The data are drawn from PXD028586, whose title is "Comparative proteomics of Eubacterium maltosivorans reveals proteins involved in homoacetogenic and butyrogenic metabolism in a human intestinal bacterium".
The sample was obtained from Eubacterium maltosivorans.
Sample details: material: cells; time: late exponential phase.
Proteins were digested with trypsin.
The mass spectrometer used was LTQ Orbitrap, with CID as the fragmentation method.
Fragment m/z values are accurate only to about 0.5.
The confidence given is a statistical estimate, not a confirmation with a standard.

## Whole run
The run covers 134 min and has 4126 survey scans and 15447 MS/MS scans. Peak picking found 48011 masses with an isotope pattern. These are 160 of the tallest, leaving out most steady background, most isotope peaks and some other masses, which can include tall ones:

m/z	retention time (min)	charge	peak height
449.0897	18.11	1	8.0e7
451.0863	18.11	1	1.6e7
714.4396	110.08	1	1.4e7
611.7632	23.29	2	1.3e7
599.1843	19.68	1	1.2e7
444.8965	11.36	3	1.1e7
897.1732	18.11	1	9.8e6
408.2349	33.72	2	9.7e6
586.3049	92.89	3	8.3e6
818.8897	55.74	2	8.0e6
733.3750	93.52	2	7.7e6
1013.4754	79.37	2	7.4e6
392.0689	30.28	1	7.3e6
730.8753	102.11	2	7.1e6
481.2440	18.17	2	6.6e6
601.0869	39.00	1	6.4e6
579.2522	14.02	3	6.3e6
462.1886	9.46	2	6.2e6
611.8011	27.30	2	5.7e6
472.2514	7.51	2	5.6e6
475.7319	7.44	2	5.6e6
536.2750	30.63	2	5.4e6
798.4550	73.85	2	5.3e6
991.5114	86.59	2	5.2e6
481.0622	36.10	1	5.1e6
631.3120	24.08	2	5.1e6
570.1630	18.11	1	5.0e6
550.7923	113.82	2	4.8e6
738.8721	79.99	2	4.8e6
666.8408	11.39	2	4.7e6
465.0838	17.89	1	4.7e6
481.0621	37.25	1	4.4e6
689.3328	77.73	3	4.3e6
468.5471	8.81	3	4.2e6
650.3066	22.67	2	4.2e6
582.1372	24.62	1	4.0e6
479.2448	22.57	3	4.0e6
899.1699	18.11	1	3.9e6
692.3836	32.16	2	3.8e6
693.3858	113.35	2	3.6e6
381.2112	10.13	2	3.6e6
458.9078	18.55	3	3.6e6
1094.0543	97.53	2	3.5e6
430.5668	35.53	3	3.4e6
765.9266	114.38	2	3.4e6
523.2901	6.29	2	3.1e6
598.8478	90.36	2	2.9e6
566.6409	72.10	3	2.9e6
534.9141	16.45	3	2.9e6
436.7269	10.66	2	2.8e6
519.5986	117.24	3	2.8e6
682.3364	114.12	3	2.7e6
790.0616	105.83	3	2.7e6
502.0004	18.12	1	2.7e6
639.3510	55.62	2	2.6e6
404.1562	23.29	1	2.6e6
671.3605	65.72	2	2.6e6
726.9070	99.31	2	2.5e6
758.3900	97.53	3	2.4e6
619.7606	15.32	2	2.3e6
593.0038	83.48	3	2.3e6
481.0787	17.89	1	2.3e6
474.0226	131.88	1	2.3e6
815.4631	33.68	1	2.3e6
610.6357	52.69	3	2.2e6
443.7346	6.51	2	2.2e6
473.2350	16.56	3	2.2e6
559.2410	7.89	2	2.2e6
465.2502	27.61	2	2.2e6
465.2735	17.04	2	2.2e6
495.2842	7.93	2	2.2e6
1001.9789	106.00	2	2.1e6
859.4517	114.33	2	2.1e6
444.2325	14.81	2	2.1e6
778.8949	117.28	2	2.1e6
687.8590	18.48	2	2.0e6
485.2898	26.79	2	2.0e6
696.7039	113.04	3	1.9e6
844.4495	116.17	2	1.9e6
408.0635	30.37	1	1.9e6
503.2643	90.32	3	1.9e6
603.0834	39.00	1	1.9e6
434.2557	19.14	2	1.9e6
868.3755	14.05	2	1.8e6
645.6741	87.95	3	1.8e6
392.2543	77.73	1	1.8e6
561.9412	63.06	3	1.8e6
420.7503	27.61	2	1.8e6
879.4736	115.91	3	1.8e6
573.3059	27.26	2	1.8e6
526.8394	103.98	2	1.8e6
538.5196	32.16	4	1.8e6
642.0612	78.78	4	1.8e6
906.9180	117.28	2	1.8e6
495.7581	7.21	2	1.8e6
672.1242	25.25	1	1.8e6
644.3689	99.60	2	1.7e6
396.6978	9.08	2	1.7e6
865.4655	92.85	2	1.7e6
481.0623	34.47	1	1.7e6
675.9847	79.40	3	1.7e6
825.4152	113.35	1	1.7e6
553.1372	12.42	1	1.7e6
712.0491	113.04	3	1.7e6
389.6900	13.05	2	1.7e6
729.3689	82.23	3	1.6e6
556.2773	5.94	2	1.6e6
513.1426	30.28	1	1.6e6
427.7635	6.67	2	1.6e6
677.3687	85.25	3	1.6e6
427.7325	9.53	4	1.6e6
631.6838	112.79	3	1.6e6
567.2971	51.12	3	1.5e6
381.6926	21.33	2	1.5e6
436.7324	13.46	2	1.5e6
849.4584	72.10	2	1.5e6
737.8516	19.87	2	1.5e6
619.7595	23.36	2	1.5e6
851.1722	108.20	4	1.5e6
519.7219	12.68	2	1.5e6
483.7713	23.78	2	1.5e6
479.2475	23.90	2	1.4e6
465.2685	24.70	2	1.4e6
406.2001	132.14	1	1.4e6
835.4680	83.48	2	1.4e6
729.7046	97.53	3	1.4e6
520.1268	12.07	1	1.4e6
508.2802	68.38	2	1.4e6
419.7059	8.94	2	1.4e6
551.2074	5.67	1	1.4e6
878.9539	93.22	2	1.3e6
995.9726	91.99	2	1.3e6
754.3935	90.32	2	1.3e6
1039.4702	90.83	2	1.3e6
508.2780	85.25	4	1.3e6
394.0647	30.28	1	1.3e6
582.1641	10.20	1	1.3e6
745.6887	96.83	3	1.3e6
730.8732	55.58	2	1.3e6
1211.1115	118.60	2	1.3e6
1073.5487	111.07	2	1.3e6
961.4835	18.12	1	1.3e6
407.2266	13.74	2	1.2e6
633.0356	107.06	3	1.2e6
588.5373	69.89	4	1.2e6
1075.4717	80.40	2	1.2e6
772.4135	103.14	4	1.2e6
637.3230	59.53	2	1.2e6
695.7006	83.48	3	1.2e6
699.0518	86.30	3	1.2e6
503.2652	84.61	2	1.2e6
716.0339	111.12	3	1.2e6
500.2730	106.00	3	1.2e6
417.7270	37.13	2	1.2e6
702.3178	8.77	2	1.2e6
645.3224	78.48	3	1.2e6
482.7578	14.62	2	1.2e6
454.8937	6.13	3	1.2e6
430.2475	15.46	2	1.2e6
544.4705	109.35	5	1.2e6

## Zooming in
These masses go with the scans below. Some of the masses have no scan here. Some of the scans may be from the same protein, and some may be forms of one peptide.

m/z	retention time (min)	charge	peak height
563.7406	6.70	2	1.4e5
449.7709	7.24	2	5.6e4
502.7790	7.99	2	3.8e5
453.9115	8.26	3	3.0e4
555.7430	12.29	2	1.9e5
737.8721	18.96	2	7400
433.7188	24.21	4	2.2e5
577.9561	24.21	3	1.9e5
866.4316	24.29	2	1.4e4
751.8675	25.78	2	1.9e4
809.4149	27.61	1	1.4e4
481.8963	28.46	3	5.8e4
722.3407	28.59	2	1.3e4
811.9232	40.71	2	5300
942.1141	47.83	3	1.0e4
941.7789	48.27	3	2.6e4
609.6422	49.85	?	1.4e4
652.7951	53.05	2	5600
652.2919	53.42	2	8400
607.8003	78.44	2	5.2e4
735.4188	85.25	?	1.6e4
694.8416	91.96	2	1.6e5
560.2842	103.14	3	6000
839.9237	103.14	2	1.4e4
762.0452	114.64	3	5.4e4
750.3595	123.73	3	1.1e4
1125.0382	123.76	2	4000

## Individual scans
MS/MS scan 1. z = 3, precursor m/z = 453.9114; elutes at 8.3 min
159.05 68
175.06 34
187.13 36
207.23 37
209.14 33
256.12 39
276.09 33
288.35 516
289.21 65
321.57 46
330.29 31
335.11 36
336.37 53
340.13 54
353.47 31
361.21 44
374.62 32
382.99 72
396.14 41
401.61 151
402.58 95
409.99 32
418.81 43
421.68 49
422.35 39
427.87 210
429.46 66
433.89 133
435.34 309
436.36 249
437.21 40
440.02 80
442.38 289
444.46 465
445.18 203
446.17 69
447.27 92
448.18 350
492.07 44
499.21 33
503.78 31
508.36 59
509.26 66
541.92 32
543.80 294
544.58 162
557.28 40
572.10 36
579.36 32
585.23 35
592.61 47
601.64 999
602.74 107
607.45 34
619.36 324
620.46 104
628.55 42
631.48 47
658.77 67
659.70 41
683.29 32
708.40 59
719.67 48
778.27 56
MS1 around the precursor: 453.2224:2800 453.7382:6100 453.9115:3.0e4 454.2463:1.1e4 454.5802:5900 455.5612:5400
Best match: GTDAEKVEKINR - high, 99%
Protein: Threonylcarbamoyl-AMP synthase (CPZ25_010925, A0A4P9C8C4)
Identified fragments: y10^3 (401.61); y11^3 (435.34); prec-H2O^3 (448.18); y10^2 (601.64)

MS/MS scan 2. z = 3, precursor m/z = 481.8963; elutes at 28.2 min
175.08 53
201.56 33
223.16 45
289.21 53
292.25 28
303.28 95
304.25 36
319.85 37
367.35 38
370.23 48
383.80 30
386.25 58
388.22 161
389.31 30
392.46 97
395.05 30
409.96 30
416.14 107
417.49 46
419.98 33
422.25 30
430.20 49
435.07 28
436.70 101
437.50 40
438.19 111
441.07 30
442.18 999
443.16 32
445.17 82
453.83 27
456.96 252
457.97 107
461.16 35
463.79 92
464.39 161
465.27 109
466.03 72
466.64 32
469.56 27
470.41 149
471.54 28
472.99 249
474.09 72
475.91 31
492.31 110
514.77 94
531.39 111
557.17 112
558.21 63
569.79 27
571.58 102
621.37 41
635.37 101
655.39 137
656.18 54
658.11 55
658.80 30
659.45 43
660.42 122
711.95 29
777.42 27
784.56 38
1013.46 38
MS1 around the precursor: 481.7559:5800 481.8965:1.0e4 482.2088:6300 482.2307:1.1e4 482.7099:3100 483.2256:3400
Best match: KYAEYEEDIQR - high, 99%
Protein: Sugar ABC transporter substrate-binding protein (CPZ25_011940, A0A4V1GM45)
Identified fragments: b2 (292.25); y2 (303.28); b4 (492.31); b8^2 (514.77); y4 (531.39); b9^2 (571.58); b10^2 (635.37); b5 (655.39); y5 (660.42); b6 (784.56)

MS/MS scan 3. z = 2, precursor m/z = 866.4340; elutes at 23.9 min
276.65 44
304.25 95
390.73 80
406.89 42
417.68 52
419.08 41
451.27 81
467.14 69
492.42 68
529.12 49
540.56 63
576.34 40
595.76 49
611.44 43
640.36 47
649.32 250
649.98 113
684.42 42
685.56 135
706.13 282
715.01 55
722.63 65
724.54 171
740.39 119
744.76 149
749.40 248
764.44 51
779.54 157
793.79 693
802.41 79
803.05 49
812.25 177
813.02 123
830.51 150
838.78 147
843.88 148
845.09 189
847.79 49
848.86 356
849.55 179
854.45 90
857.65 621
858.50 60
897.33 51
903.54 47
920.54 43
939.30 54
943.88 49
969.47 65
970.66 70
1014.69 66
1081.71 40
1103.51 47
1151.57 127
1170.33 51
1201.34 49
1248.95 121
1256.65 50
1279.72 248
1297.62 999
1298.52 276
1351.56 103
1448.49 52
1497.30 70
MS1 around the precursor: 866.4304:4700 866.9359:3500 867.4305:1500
Best match: AYSLPTETEEQKAHK - high, 99%
Protein: Sugar ABC transporter substrate-binding protein (CPZ25_011940, A0A4V1GM45)
Identified fragments: b3-H2O (304.25); y5 (611.44); y11^2 (649.32); y12^2 (706.13); y6 (740.39); y13^2 (749.40); b14^2 (793.79); prec-H2O^2 (857.65); y8 (970.66); y9-H2O (1081.71); b10-H2O (1103.51); y11-H2O (1279.72); y11 (1297.62); y11+i (1298.52); b13 (1448.49)

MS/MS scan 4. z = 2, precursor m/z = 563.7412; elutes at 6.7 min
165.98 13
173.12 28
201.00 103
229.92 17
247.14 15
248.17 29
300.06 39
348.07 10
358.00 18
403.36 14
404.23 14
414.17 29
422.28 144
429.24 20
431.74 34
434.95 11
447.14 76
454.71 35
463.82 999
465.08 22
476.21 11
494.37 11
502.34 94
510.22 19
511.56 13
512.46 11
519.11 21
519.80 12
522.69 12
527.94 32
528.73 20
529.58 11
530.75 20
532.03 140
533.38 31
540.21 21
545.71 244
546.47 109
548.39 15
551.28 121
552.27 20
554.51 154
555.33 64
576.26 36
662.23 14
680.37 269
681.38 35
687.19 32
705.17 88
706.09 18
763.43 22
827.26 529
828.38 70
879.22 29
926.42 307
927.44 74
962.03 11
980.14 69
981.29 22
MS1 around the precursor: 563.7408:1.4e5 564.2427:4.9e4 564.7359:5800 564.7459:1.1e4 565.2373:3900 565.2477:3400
Best match: AEVM(+15.99)EEC(+71.04)TK - high, 99%
Protein: Sugar ABC transporter substrate-binding protein (CPZ25_011940, A0A4V1GM45)
Identified fragments: a2 (173.12); b2 (201.00); y2 (248.17); b3 (300.06); y6^2 (414.17); y3 (422.28); b4-H2O (429.24); b4 (447.14); y7^2 (463.82); y4 (551.28); y4+i (552.27); prec-H2O^2 (554.51); b5 (576.26); y5 (680.37); y5+i (681.38); b6-H2O (687.19); b6 (705.17); b6+i (706.09); y6 (827.26); y6+i (828.38); b7 (879.22); y7 (926.42); y7+i (927.44); b8 (980.14); b8+i (981.29)

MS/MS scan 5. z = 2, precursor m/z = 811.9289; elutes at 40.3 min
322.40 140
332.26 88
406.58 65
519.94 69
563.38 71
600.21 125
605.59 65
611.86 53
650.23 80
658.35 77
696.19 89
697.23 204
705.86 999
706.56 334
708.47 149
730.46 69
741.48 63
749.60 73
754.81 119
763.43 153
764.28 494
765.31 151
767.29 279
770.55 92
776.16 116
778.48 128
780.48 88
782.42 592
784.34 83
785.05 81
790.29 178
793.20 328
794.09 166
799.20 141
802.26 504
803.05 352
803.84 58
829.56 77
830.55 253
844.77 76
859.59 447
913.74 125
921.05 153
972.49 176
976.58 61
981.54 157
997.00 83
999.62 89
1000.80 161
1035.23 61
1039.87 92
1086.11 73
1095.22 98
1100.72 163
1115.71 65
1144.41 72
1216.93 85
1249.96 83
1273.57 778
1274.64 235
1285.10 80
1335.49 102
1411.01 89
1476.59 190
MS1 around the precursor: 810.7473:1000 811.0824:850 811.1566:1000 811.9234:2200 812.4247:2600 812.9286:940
Best match: IVHGDEIPDTATNLK - high, 99%
Protein: Rubrerythrin family protein (CPZ25_009595, A0A2A5T8D0)
Identified fragments: b3-H2O (332.26); y13^2 (705.86); b7 (764.28); b7+i (765.31); y8 (859.59); y9 (972.49); b9 (976.58); y12 (1273.57); y12+i (1274.64); b14 (1476.59)

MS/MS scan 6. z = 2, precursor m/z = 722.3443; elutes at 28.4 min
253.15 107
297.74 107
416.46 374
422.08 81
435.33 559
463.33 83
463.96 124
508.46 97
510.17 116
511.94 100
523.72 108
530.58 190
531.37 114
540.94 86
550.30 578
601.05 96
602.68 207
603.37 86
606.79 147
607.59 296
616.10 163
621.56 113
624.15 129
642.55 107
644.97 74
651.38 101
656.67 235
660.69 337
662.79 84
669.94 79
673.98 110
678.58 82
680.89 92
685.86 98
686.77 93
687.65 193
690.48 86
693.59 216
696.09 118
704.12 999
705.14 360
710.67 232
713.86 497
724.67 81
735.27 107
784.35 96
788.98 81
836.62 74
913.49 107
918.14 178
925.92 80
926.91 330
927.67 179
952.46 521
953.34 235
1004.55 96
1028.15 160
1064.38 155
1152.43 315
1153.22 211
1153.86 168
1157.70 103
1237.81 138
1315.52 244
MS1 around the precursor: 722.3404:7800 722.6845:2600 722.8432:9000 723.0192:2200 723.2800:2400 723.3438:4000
Best match: KYAEYEEDIQR - high, 99%
Protein: Sugar ABC transporter substrate-binding protein (CPZ25_011940, A0A4V1GM45)
Identified fragments: y3 (416.46); y5 (660.69); b6 (784.35); b7 (913.49); y7 (952.46); y7+i (953.34); y8-NH3 (1064.38); y9 (1152.43); y10 (1315.52)

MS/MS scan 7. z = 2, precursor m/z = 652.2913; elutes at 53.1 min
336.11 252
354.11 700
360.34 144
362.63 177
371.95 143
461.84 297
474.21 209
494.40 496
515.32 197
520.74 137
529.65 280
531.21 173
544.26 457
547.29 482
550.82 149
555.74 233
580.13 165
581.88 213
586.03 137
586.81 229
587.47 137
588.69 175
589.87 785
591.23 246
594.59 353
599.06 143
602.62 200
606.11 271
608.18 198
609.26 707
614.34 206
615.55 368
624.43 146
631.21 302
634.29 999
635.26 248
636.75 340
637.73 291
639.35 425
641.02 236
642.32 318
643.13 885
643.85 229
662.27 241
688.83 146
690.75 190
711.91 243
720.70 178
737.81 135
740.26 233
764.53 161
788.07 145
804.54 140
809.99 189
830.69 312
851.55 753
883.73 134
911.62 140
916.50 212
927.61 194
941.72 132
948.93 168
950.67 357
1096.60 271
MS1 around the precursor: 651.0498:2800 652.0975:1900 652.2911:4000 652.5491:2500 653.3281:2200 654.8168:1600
Best match: SEHVIEDMMGR - high, 99%
Protein: Threonylcarbamoyl-AMP synthase (CPZ25_010925, A0A4P9C8C4)
Identified fragments: b3 (354.11); y4 (494.40); y9^2 (544.26); y5 (609.26); prec-H2O^2 (643.13); y7 (851.55); b8 (941.72); y8 (950.67)

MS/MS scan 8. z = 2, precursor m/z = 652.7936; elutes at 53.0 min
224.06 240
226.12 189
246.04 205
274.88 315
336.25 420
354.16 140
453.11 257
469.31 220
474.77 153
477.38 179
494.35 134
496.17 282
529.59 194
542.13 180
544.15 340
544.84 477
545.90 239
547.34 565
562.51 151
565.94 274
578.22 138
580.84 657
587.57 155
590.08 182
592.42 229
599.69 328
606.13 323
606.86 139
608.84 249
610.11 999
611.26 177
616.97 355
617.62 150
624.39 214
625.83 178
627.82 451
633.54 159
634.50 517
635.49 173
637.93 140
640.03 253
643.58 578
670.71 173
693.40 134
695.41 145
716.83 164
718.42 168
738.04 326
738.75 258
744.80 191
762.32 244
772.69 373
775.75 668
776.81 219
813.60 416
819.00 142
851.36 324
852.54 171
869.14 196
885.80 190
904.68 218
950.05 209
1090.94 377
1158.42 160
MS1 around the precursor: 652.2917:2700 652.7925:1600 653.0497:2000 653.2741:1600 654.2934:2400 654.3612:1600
Best match: SEHVIEDMMGR picked at isotope +1 - high, 99%
Protein: Threonylcarbamoyl-AMP synthase (CPZ25_010925, A0A4P9C8C4)
Identified fragments: b3 (354.16); b4 (453.11); y9^2 (544.15); y10^2 or y5 (608.84); y6 (738.04); y7 (851.36); y7+i (852.54); y8 (950.05)

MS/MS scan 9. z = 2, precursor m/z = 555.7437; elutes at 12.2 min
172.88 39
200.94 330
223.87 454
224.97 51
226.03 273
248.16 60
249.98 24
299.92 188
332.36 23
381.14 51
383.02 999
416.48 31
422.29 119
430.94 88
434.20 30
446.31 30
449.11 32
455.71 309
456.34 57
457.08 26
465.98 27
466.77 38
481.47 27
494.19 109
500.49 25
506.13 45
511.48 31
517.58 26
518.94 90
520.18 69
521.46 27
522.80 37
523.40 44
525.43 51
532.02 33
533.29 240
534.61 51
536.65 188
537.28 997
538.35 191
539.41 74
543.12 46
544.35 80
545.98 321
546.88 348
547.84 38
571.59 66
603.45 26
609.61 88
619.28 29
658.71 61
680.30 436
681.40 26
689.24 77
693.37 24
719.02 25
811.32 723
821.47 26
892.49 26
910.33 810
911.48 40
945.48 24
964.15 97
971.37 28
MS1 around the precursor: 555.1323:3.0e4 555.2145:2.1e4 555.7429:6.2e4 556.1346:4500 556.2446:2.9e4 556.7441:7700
Against scan 4, this peptide measures about 16.00 Da lighter. Recurring here: that scan's b2, b3, y2, y3 and y5. Moved by the same mass: scan 4's b4 to 430.94, b6 to 689.24, b8 to 964.15, y6 to 811.32, y7 to 910.33.
Best match: AEVMEEC(+71.04)TK - high, 99%
Protein: Sugar ABC transporter substrate-binding protein (CPZ25_011940, A0A4V1GM45)
Identified fragments: a2 (172.88); b2 (200.94); y2 (248.16); b3 (299.92); y3 (422.29); b4 (430.94); y7^2 (455.71); y4-H2O (533.29); prec-H2O^2 (546.88); y5 (680.30); y5+i (681.40); b6 (689.24); y6 (811.32); y7 (910.33); y7+i (911.48); b8 (964.15)

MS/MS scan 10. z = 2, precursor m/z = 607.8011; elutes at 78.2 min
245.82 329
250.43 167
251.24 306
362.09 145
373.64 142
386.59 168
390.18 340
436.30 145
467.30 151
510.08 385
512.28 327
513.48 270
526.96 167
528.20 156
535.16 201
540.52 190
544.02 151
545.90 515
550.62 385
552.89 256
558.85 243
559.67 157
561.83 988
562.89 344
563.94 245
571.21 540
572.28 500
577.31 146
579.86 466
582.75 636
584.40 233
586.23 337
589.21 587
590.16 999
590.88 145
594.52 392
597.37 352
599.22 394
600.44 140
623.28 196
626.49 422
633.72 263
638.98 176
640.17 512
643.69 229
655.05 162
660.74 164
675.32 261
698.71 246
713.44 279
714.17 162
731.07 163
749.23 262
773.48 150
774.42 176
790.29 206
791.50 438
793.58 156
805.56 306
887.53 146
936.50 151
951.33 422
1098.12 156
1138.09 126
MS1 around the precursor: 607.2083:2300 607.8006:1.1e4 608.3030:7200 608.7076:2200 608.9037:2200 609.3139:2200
Best match: unassigned

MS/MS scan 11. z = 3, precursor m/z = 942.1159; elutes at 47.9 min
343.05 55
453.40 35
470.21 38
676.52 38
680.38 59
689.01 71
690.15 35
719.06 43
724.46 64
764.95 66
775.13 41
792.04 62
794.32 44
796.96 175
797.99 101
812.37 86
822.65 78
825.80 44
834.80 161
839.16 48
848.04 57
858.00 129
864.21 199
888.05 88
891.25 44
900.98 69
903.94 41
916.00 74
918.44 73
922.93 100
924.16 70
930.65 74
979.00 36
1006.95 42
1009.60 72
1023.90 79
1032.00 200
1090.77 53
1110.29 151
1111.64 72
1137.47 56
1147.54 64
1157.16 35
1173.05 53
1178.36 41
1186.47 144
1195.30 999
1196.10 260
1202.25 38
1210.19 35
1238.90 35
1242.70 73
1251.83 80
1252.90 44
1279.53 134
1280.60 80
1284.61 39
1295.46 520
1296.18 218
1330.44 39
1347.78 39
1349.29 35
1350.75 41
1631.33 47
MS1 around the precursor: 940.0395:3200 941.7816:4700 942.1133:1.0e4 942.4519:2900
Best match: AYSLPTETEEQKAHKAEVMEEC(+71.04)TK picked at isotope +1 - low, 60% or AYSLPTETEEQ(+0.98)KAHKAEVMEEC(+71.04)TK - very low, 30%
Protein: Sugar ABC transporter substrate-binding protein (CPZ25_011940, A0A4V1GM45)
Identified fragments (first sequence): y6-NH3 (794.32); y20^3 (796.96); y21^3 (834.80); y22^3 (864.21); b18^2 (1006.95); y9 (1110.29); y20-H2O^2 or y20-NH3^2 (1186.47); y20^2 (1195.30); y21^2 (1251.83); b22-H2O^2 (1279.53); y22^2 (1295.46)

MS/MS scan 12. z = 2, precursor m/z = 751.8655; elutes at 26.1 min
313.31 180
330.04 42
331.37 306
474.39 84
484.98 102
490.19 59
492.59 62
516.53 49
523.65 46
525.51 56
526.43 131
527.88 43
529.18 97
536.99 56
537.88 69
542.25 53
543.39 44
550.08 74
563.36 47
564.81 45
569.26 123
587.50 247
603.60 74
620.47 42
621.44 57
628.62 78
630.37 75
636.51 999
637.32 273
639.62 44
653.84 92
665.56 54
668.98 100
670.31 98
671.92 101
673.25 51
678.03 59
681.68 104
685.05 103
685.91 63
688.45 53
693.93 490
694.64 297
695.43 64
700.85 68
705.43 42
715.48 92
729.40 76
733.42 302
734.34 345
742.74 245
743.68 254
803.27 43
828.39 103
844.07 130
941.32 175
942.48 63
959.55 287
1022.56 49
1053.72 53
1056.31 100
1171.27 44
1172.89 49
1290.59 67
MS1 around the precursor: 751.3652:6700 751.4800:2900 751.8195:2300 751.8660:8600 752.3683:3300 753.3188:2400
Best match: no peptide assigned

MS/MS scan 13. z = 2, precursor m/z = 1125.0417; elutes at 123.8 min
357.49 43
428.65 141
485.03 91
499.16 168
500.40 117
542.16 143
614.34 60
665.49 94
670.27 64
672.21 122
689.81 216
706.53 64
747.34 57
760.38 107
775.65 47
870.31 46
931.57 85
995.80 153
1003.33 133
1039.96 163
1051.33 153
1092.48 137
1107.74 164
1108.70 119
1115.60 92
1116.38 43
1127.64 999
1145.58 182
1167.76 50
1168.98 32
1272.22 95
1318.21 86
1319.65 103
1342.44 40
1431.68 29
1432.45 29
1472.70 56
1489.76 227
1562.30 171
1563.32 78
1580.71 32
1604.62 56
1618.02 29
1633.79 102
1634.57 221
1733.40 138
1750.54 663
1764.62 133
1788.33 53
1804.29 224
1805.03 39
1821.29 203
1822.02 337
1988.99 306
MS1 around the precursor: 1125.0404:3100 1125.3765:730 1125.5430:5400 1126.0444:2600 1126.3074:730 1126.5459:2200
Best match: QDQLMAMIDQDAENFAPLAK - fairly high, 90%
Protein: Sugar ABC transporter substrate-binding protein (CPZ25_011940, A0A4V1GM45)
Identified fragments: b4 (485.03); y5 (499.16); b6-NH3 (670.27); y7 (760.38); b8 (931.57); y18^2 (1003.33); b11-NH3 (1272.22); y12 (1318.21); b12-H2O (1342.44); y13 (1431.68); y14 (1562.30); y14+i (1563.32); y15 (1633.79); b15-NH3 (1733.40); b15 (1750.54); y16 (1764.62)

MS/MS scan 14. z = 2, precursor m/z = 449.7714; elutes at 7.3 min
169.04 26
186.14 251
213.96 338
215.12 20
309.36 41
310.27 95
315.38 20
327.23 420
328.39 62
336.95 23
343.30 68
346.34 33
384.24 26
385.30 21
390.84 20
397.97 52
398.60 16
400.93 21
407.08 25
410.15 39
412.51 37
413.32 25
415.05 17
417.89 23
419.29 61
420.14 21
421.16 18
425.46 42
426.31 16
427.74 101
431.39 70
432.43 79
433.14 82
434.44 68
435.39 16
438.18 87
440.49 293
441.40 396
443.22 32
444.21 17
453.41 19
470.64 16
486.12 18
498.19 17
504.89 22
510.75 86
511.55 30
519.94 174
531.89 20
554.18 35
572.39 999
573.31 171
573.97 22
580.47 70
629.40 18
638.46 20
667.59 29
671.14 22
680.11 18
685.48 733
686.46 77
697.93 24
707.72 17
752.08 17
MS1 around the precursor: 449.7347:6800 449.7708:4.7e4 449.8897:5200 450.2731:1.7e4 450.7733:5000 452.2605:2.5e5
Best match: NVIPEKAK - fairly high, 90%
Protein: Threonylcarbamoyl-AMP synthase (CPZ25_010925, A0A4P9C8C4)
Identified fragments: a2 (186.14); b2 (213.96); b3-H2O (309.36); b3-NH3 (310.27); b3 (327.23); y3 (346.34); y5 (572.39); y5+i (573.31); y6-H2O (667.59); y6 (685.48); y6+i (686.46)

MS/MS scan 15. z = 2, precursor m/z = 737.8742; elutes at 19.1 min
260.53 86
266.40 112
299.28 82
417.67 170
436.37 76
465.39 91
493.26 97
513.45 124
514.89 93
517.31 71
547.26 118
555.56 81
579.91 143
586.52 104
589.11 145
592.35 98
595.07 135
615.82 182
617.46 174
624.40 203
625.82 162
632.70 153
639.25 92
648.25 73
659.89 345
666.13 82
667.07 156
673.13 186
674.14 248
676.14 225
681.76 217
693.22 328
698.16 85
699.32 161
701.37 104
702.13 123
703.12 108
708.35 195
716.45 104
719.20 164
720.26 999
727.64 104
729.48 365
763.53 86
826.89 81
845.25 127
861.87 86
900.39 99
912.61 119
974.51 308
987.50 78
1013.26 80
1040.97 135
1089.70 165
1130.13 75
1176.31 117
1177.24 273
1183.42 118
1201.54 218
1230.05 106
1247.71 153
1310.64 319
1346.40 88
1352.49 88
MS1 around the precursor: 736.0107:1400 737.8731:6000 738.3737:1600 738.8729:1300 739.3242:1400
Best match: LNASDEEVAEAAKK - high, 99%
Protein: ABC transporter ATP-binding protein (CPZ25_006140, A0A4P9C6I6)
Identified fragments: b3 (299.28); y11^2 (589.11); y6 (617.46); y12^2 (624.40); y7 (716.45); y9 (974.51); y10 (1089.70); y12 (1247.71); b13-H2O (1310.64)

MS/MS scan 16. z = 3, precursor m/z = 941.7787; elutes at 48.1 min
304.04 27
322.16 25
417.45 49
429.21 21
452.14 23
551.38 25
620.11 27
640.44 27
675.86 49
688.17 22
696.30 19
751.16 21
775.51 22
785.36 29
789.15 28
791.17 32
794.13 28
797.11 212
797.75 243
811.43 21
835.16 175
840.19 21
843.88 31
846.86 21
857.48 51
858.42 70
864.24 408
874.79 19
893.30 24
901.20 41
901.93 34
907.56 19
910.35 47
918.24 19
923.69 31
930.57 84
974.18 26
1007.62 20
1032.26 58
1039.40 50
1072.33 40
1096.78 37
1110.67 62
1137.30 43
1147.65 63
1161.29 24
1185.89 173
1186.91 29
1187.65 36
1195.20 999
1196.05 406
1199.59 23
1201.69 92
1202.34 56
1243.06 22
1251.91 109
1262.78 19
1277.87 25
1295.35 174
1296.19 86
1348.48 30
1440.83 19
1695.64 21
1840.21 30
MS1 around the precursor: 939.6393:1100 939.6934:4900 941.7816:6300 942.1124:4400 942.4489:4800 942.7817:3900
Against scan 3, this peptide measures about 1091.46 Da heavier. Shifted by that mass, divided by the ion's charge: scan 3's y11^2 to 1195.20 (y20^2 here), y12^2 to 1251.91 (y21^2 here), y13^2 to 1295.35 (y22^2 here).
Best match: AYSLPTETEEQKAHKAEVMEEC(+71.04)TK - high, 99%
Protein: Sugar ABC transporter substrate-binding protein (CPZ25_011940, A0A4V1GM45)
Identified fragments: b3-H2O (304.04); b3 (322.16); y4 (551.38); y20^3 (797.11); y6 (811.43); y21^3 or a8 (835.16); b15^2 (857.48); y7 (910.35); y8 (1039.40); y20-H2O^2 (1185.89); y20^2 (1195.20); b21^2 (1201.69); y21^2 (1251.91); y22^2 (1295.35)

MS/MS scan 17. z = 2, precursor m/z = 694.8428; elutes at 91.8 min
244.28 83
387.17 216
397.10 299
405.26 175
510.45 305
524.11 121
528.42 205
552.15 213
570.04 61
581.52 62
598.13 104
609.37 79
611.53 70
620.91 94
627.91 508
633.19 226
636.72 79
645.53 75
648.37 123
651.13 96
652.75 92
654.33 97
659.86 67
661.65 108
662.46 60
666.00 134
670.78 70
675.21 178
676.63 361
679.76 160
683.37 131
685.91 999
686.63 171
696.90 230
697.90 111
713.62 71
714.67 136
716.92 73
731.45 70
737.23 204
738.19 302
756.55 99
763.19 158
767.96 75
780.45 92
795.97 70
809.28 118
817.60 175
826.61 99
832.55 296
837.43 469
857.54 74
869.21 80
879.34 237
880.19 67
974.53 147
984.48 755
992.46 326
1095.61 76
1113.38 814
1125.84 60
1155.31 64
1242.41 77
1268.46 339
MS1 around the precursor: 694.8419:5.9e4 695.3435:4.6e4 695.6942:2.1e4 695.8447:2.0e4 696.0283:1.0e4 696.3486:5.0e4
Best match: C(+71.04)TEFVEVLYSK - high, 99%
Protein: Sugar ABC transporter substrate-binding protein (CPZ25_011940, A0A4V1GM45)
Identified fragments: b3-H2O (387.17); y3 (397.10); b3 (405.26); y4 (510.45); a4 (524.11); b4 (552.15); y5 (609.37); b5-H2O (633.19); b5 (651.13); prec-H2O^2 (685.91); y6 (738.19); b6 (780.45); y7 (837.43); b7 (879.34); b7+i (880.19); b8-H2O (974.53); y8 (984.48); b8 (992.46); y9-H2O (1095.61); y9 (1113.38); b9 (1155.31); b10 (1242.41)

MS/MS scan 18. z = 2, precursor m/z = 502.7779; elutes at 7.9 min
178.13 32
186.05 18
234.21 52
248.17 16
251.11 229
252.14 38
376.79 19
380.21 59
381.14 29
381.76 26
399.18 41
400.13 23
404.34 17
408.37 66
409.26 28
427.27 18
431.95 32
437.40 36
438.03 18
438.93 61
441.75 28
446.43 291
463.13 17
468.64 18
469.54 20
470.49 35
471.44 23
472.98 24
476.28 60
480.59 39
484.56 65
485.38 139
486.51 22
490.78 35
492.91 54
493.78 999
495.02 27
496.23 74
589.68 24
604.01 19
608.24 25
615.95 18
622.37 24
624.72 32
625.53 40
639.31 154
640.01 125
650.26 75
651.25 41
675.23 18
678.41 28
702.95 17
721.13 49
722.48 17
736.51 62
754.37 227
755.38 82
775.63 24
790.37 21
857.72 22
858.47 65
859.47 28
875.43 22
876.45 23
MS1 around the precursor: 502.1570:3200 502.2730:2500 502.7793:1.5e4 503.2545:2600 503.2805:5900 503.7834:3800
Best match: LHEELVHK - high, 98%
Protein: Sugar ABC transporter substrate-binding protein (CPZ25_011940, A0A4V1GM45)
Identified fragments: b2 (251.11); b3 (380.21); y7^2 (446.43); prec-H2O^2 (493.78); y4 (496.23); b5 (622.37); y6 (754.37); y6+i (755.38); b7 (858.47); b7+i (859.47)

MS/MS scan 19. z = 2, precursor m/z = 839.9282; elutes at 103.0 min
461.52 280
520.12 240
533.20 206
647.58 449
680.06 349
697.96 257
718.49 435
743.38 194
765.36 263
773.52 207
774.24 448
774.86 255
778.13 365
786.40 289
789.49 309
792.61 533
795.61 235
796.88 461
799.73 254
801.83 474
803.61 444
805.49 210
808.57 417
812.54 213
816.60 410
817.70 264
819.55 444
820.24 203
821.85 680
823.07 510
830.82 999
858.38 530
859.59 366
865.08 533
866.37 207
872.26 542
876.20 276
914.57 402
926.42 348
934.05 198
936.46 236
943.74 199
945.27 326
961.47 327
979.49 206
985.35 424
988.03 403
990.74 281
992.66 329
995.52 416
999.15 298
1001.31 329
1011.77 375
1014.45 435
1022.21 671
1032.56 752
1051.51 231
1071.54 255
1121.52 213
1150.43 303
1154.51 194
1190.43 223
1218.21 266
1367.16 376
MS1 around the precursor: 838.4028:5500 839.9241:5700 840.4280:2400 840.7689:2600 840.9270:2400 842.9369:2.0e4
Best match: TEANLLTAFAGESQAR - fairly high, 90%
Protein: Rubrerythrin family protein (CPZ25_009595, A0A2A5T8D0)
Identified fragments: y4 (461.52); y6 (647.58); y7 (718.49); b7 (743.38); y15^2 (789.49); prec-H2O^2 (830.82); y9 (936.46); b9 (961.47); b10 (1032.56); b11-H2O (1071.54); y11 (1150.43)

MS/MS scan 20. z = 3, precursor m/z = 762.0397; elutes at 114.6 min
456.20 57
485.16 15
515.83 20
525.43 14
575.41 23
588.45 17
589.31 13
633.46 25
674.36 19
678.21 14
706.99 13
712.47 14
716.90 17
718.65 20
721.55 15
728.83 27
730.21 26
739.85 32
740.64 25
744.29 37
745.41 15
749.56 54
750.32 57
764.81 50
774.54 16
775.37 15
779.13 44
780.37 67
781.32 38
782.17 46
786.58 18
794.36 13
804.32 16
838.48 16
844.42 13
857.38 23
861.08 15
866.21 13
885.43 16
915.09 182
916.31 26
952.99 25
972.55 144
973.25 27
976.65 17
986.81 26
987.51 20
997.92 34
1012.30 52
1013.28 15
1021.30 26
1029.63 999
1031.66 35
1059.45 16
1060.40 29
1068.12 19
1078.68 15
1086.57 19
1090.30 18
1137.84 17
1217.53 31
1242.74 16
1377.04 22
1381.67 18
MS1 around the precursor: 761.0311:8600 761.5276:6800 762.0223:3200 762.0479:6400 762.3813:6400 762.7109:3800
Best match: MEQVIYNLVNNAVNYAGEDK - very low, 35% or QERSQEVVDYM(+15.99)KSVAEELK - very low, 25% or other - low, 40%
Protein: histidine kinase (CPZ25_002960, A0A4P9C4P1), if the peptide is right
Identified fragments (first sequence): none

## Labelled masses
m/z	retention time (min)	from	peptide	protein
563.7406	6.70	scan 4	AEVM(+15.99)EEC(+71.04)TK	Sugar ABC transporter substrate-binding protein (A0A4V1GM45)
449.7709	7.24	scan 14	NVIPEKAK	Threonylcarbamoyl-AMP synthase (A0A4P9C8C4)
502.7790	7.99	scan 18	LHEELVHK	Sugar ABC transporter substrate-binding protein (A0A4V1GM45)
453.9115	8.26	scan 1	GTDAEKVEKINR	Threonylcarbamoyl-AMP synthase (A0A4P9C8C4)
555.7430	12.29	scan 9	AEVMEEC(+71.04)TK	Sugar ABC transporter substrate-binding protein (A0A4V1GM45)
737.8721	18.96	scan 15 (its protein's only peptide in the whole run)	LNASDEEVAEAAKK	ABC transporter ATP-binding protein (A0A4P9C6I6) (rests on one peptide)
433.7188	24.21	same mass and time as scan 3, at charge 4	AYSLPTETEEQKAHK	Sugar ABC transporter substrate-binding protein (A0A4V1GM45)
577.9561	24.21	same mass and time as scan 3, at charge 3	AYSLPTETEEQKAHK	Sugar ABC transporter substrate-binding protein (A0A4V1GM45)
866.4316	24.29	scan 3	AYSLPTETEEQKAHK	Sugar ABC transporter substrate-binding protein (A0A4V1GM45)
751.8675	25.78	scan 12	no label	-
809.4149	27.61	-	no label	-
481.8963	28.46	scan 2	KYAEYEEDIQR	Sugar ABC transporter substrate-binding protein (A0A4V1GM45)
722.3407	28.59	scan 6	KYAEYEEDIQR	Sugar ABC transporter substrate-binding protein (A0A4V1GM45)
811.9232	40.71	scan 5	IVHGDEIPDTATNLK	Rubrerythrin family protein (A0A2A5T8D0)
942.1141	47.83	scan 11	AYSLPTETEEQKAHKAEVMEEC(+71.04)TK picked at isotope +1 (uncertain)	Sugar ABC transporter substrate-binding protein (A0A4V1GM45)
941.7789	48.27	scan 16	AYSLPTETEEQKAHKAEVMEEC(+71.04)TK	Sugar ABC transporter substrate-binding protein (A0A4V1GM45)
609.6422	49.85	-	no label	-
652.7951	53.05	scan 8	SEHVIEDMMGR picked at isotope +1	Threonylcarbamoyl-AMP synthase (A0A4P9C8C4)
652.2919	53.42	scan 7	SEHVIEDMMGR	Threonylcarbamoyl-AMP synthase (A0A4P9C8C4)
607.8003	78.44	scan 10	no label	-
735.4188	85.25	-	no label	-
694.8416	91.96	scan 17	C(+71.04)TEFVEVLYSK	Sugar ABC transporter substrate-binding protein (A0A4V1GM45)
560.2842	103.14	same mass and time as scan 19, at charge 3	TEANLLTAFAGESQAR	Rubrerythrin family protein (A0A2A5T8D0)
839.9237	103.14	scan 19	TEANLLTAFAGESQAR	Rubrerythrin family protein (A0A2A5T8D0)
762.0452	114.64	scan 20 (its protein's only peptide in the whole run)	MEQVIYNLVNNAVNYAGEDK (only a guess)	histidine kinase (A0A4P9C4P1), if the peptide is right (rests on one peptide)
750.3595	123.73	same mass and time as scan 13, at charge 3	QDQLMAMIDQDAENFAPLAK	Sugar ABC transporter substrate-binding protein (A0A4V1GM45)
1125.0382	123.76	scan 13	QDQLMAMIDQDAENFAPLAK	Sugar ABC transporter substrate-binding protein (A0A4V1GM45)

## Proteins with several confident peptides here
- Scans 1, 7, 8 and 14: 3 peptides of Threonylcarbamoyl-AMP synthase (CPZ25_010925, A0A4P9C8C4). These scans cover residues 157-167, 222-229 and 249-260 of its 345 residues.
- Scans 2, 3, 4, 6, 9, 11, 13, 16, 17 and 18: 7 peptides of Sugar ABC transporter substrate-binding protein (CPZ25_011940, A0A4V1GM45). These scans cover residues 8-18, 51-61, 70-113 and 132-139 of its 209 residues.
- Scans 5 and 19: 2 peptides of Rubrerythrin family protein (CPZ25_009595, A0A2A5T8D0). These scans cover residues 8-23 and 62-76 of its 179 residues.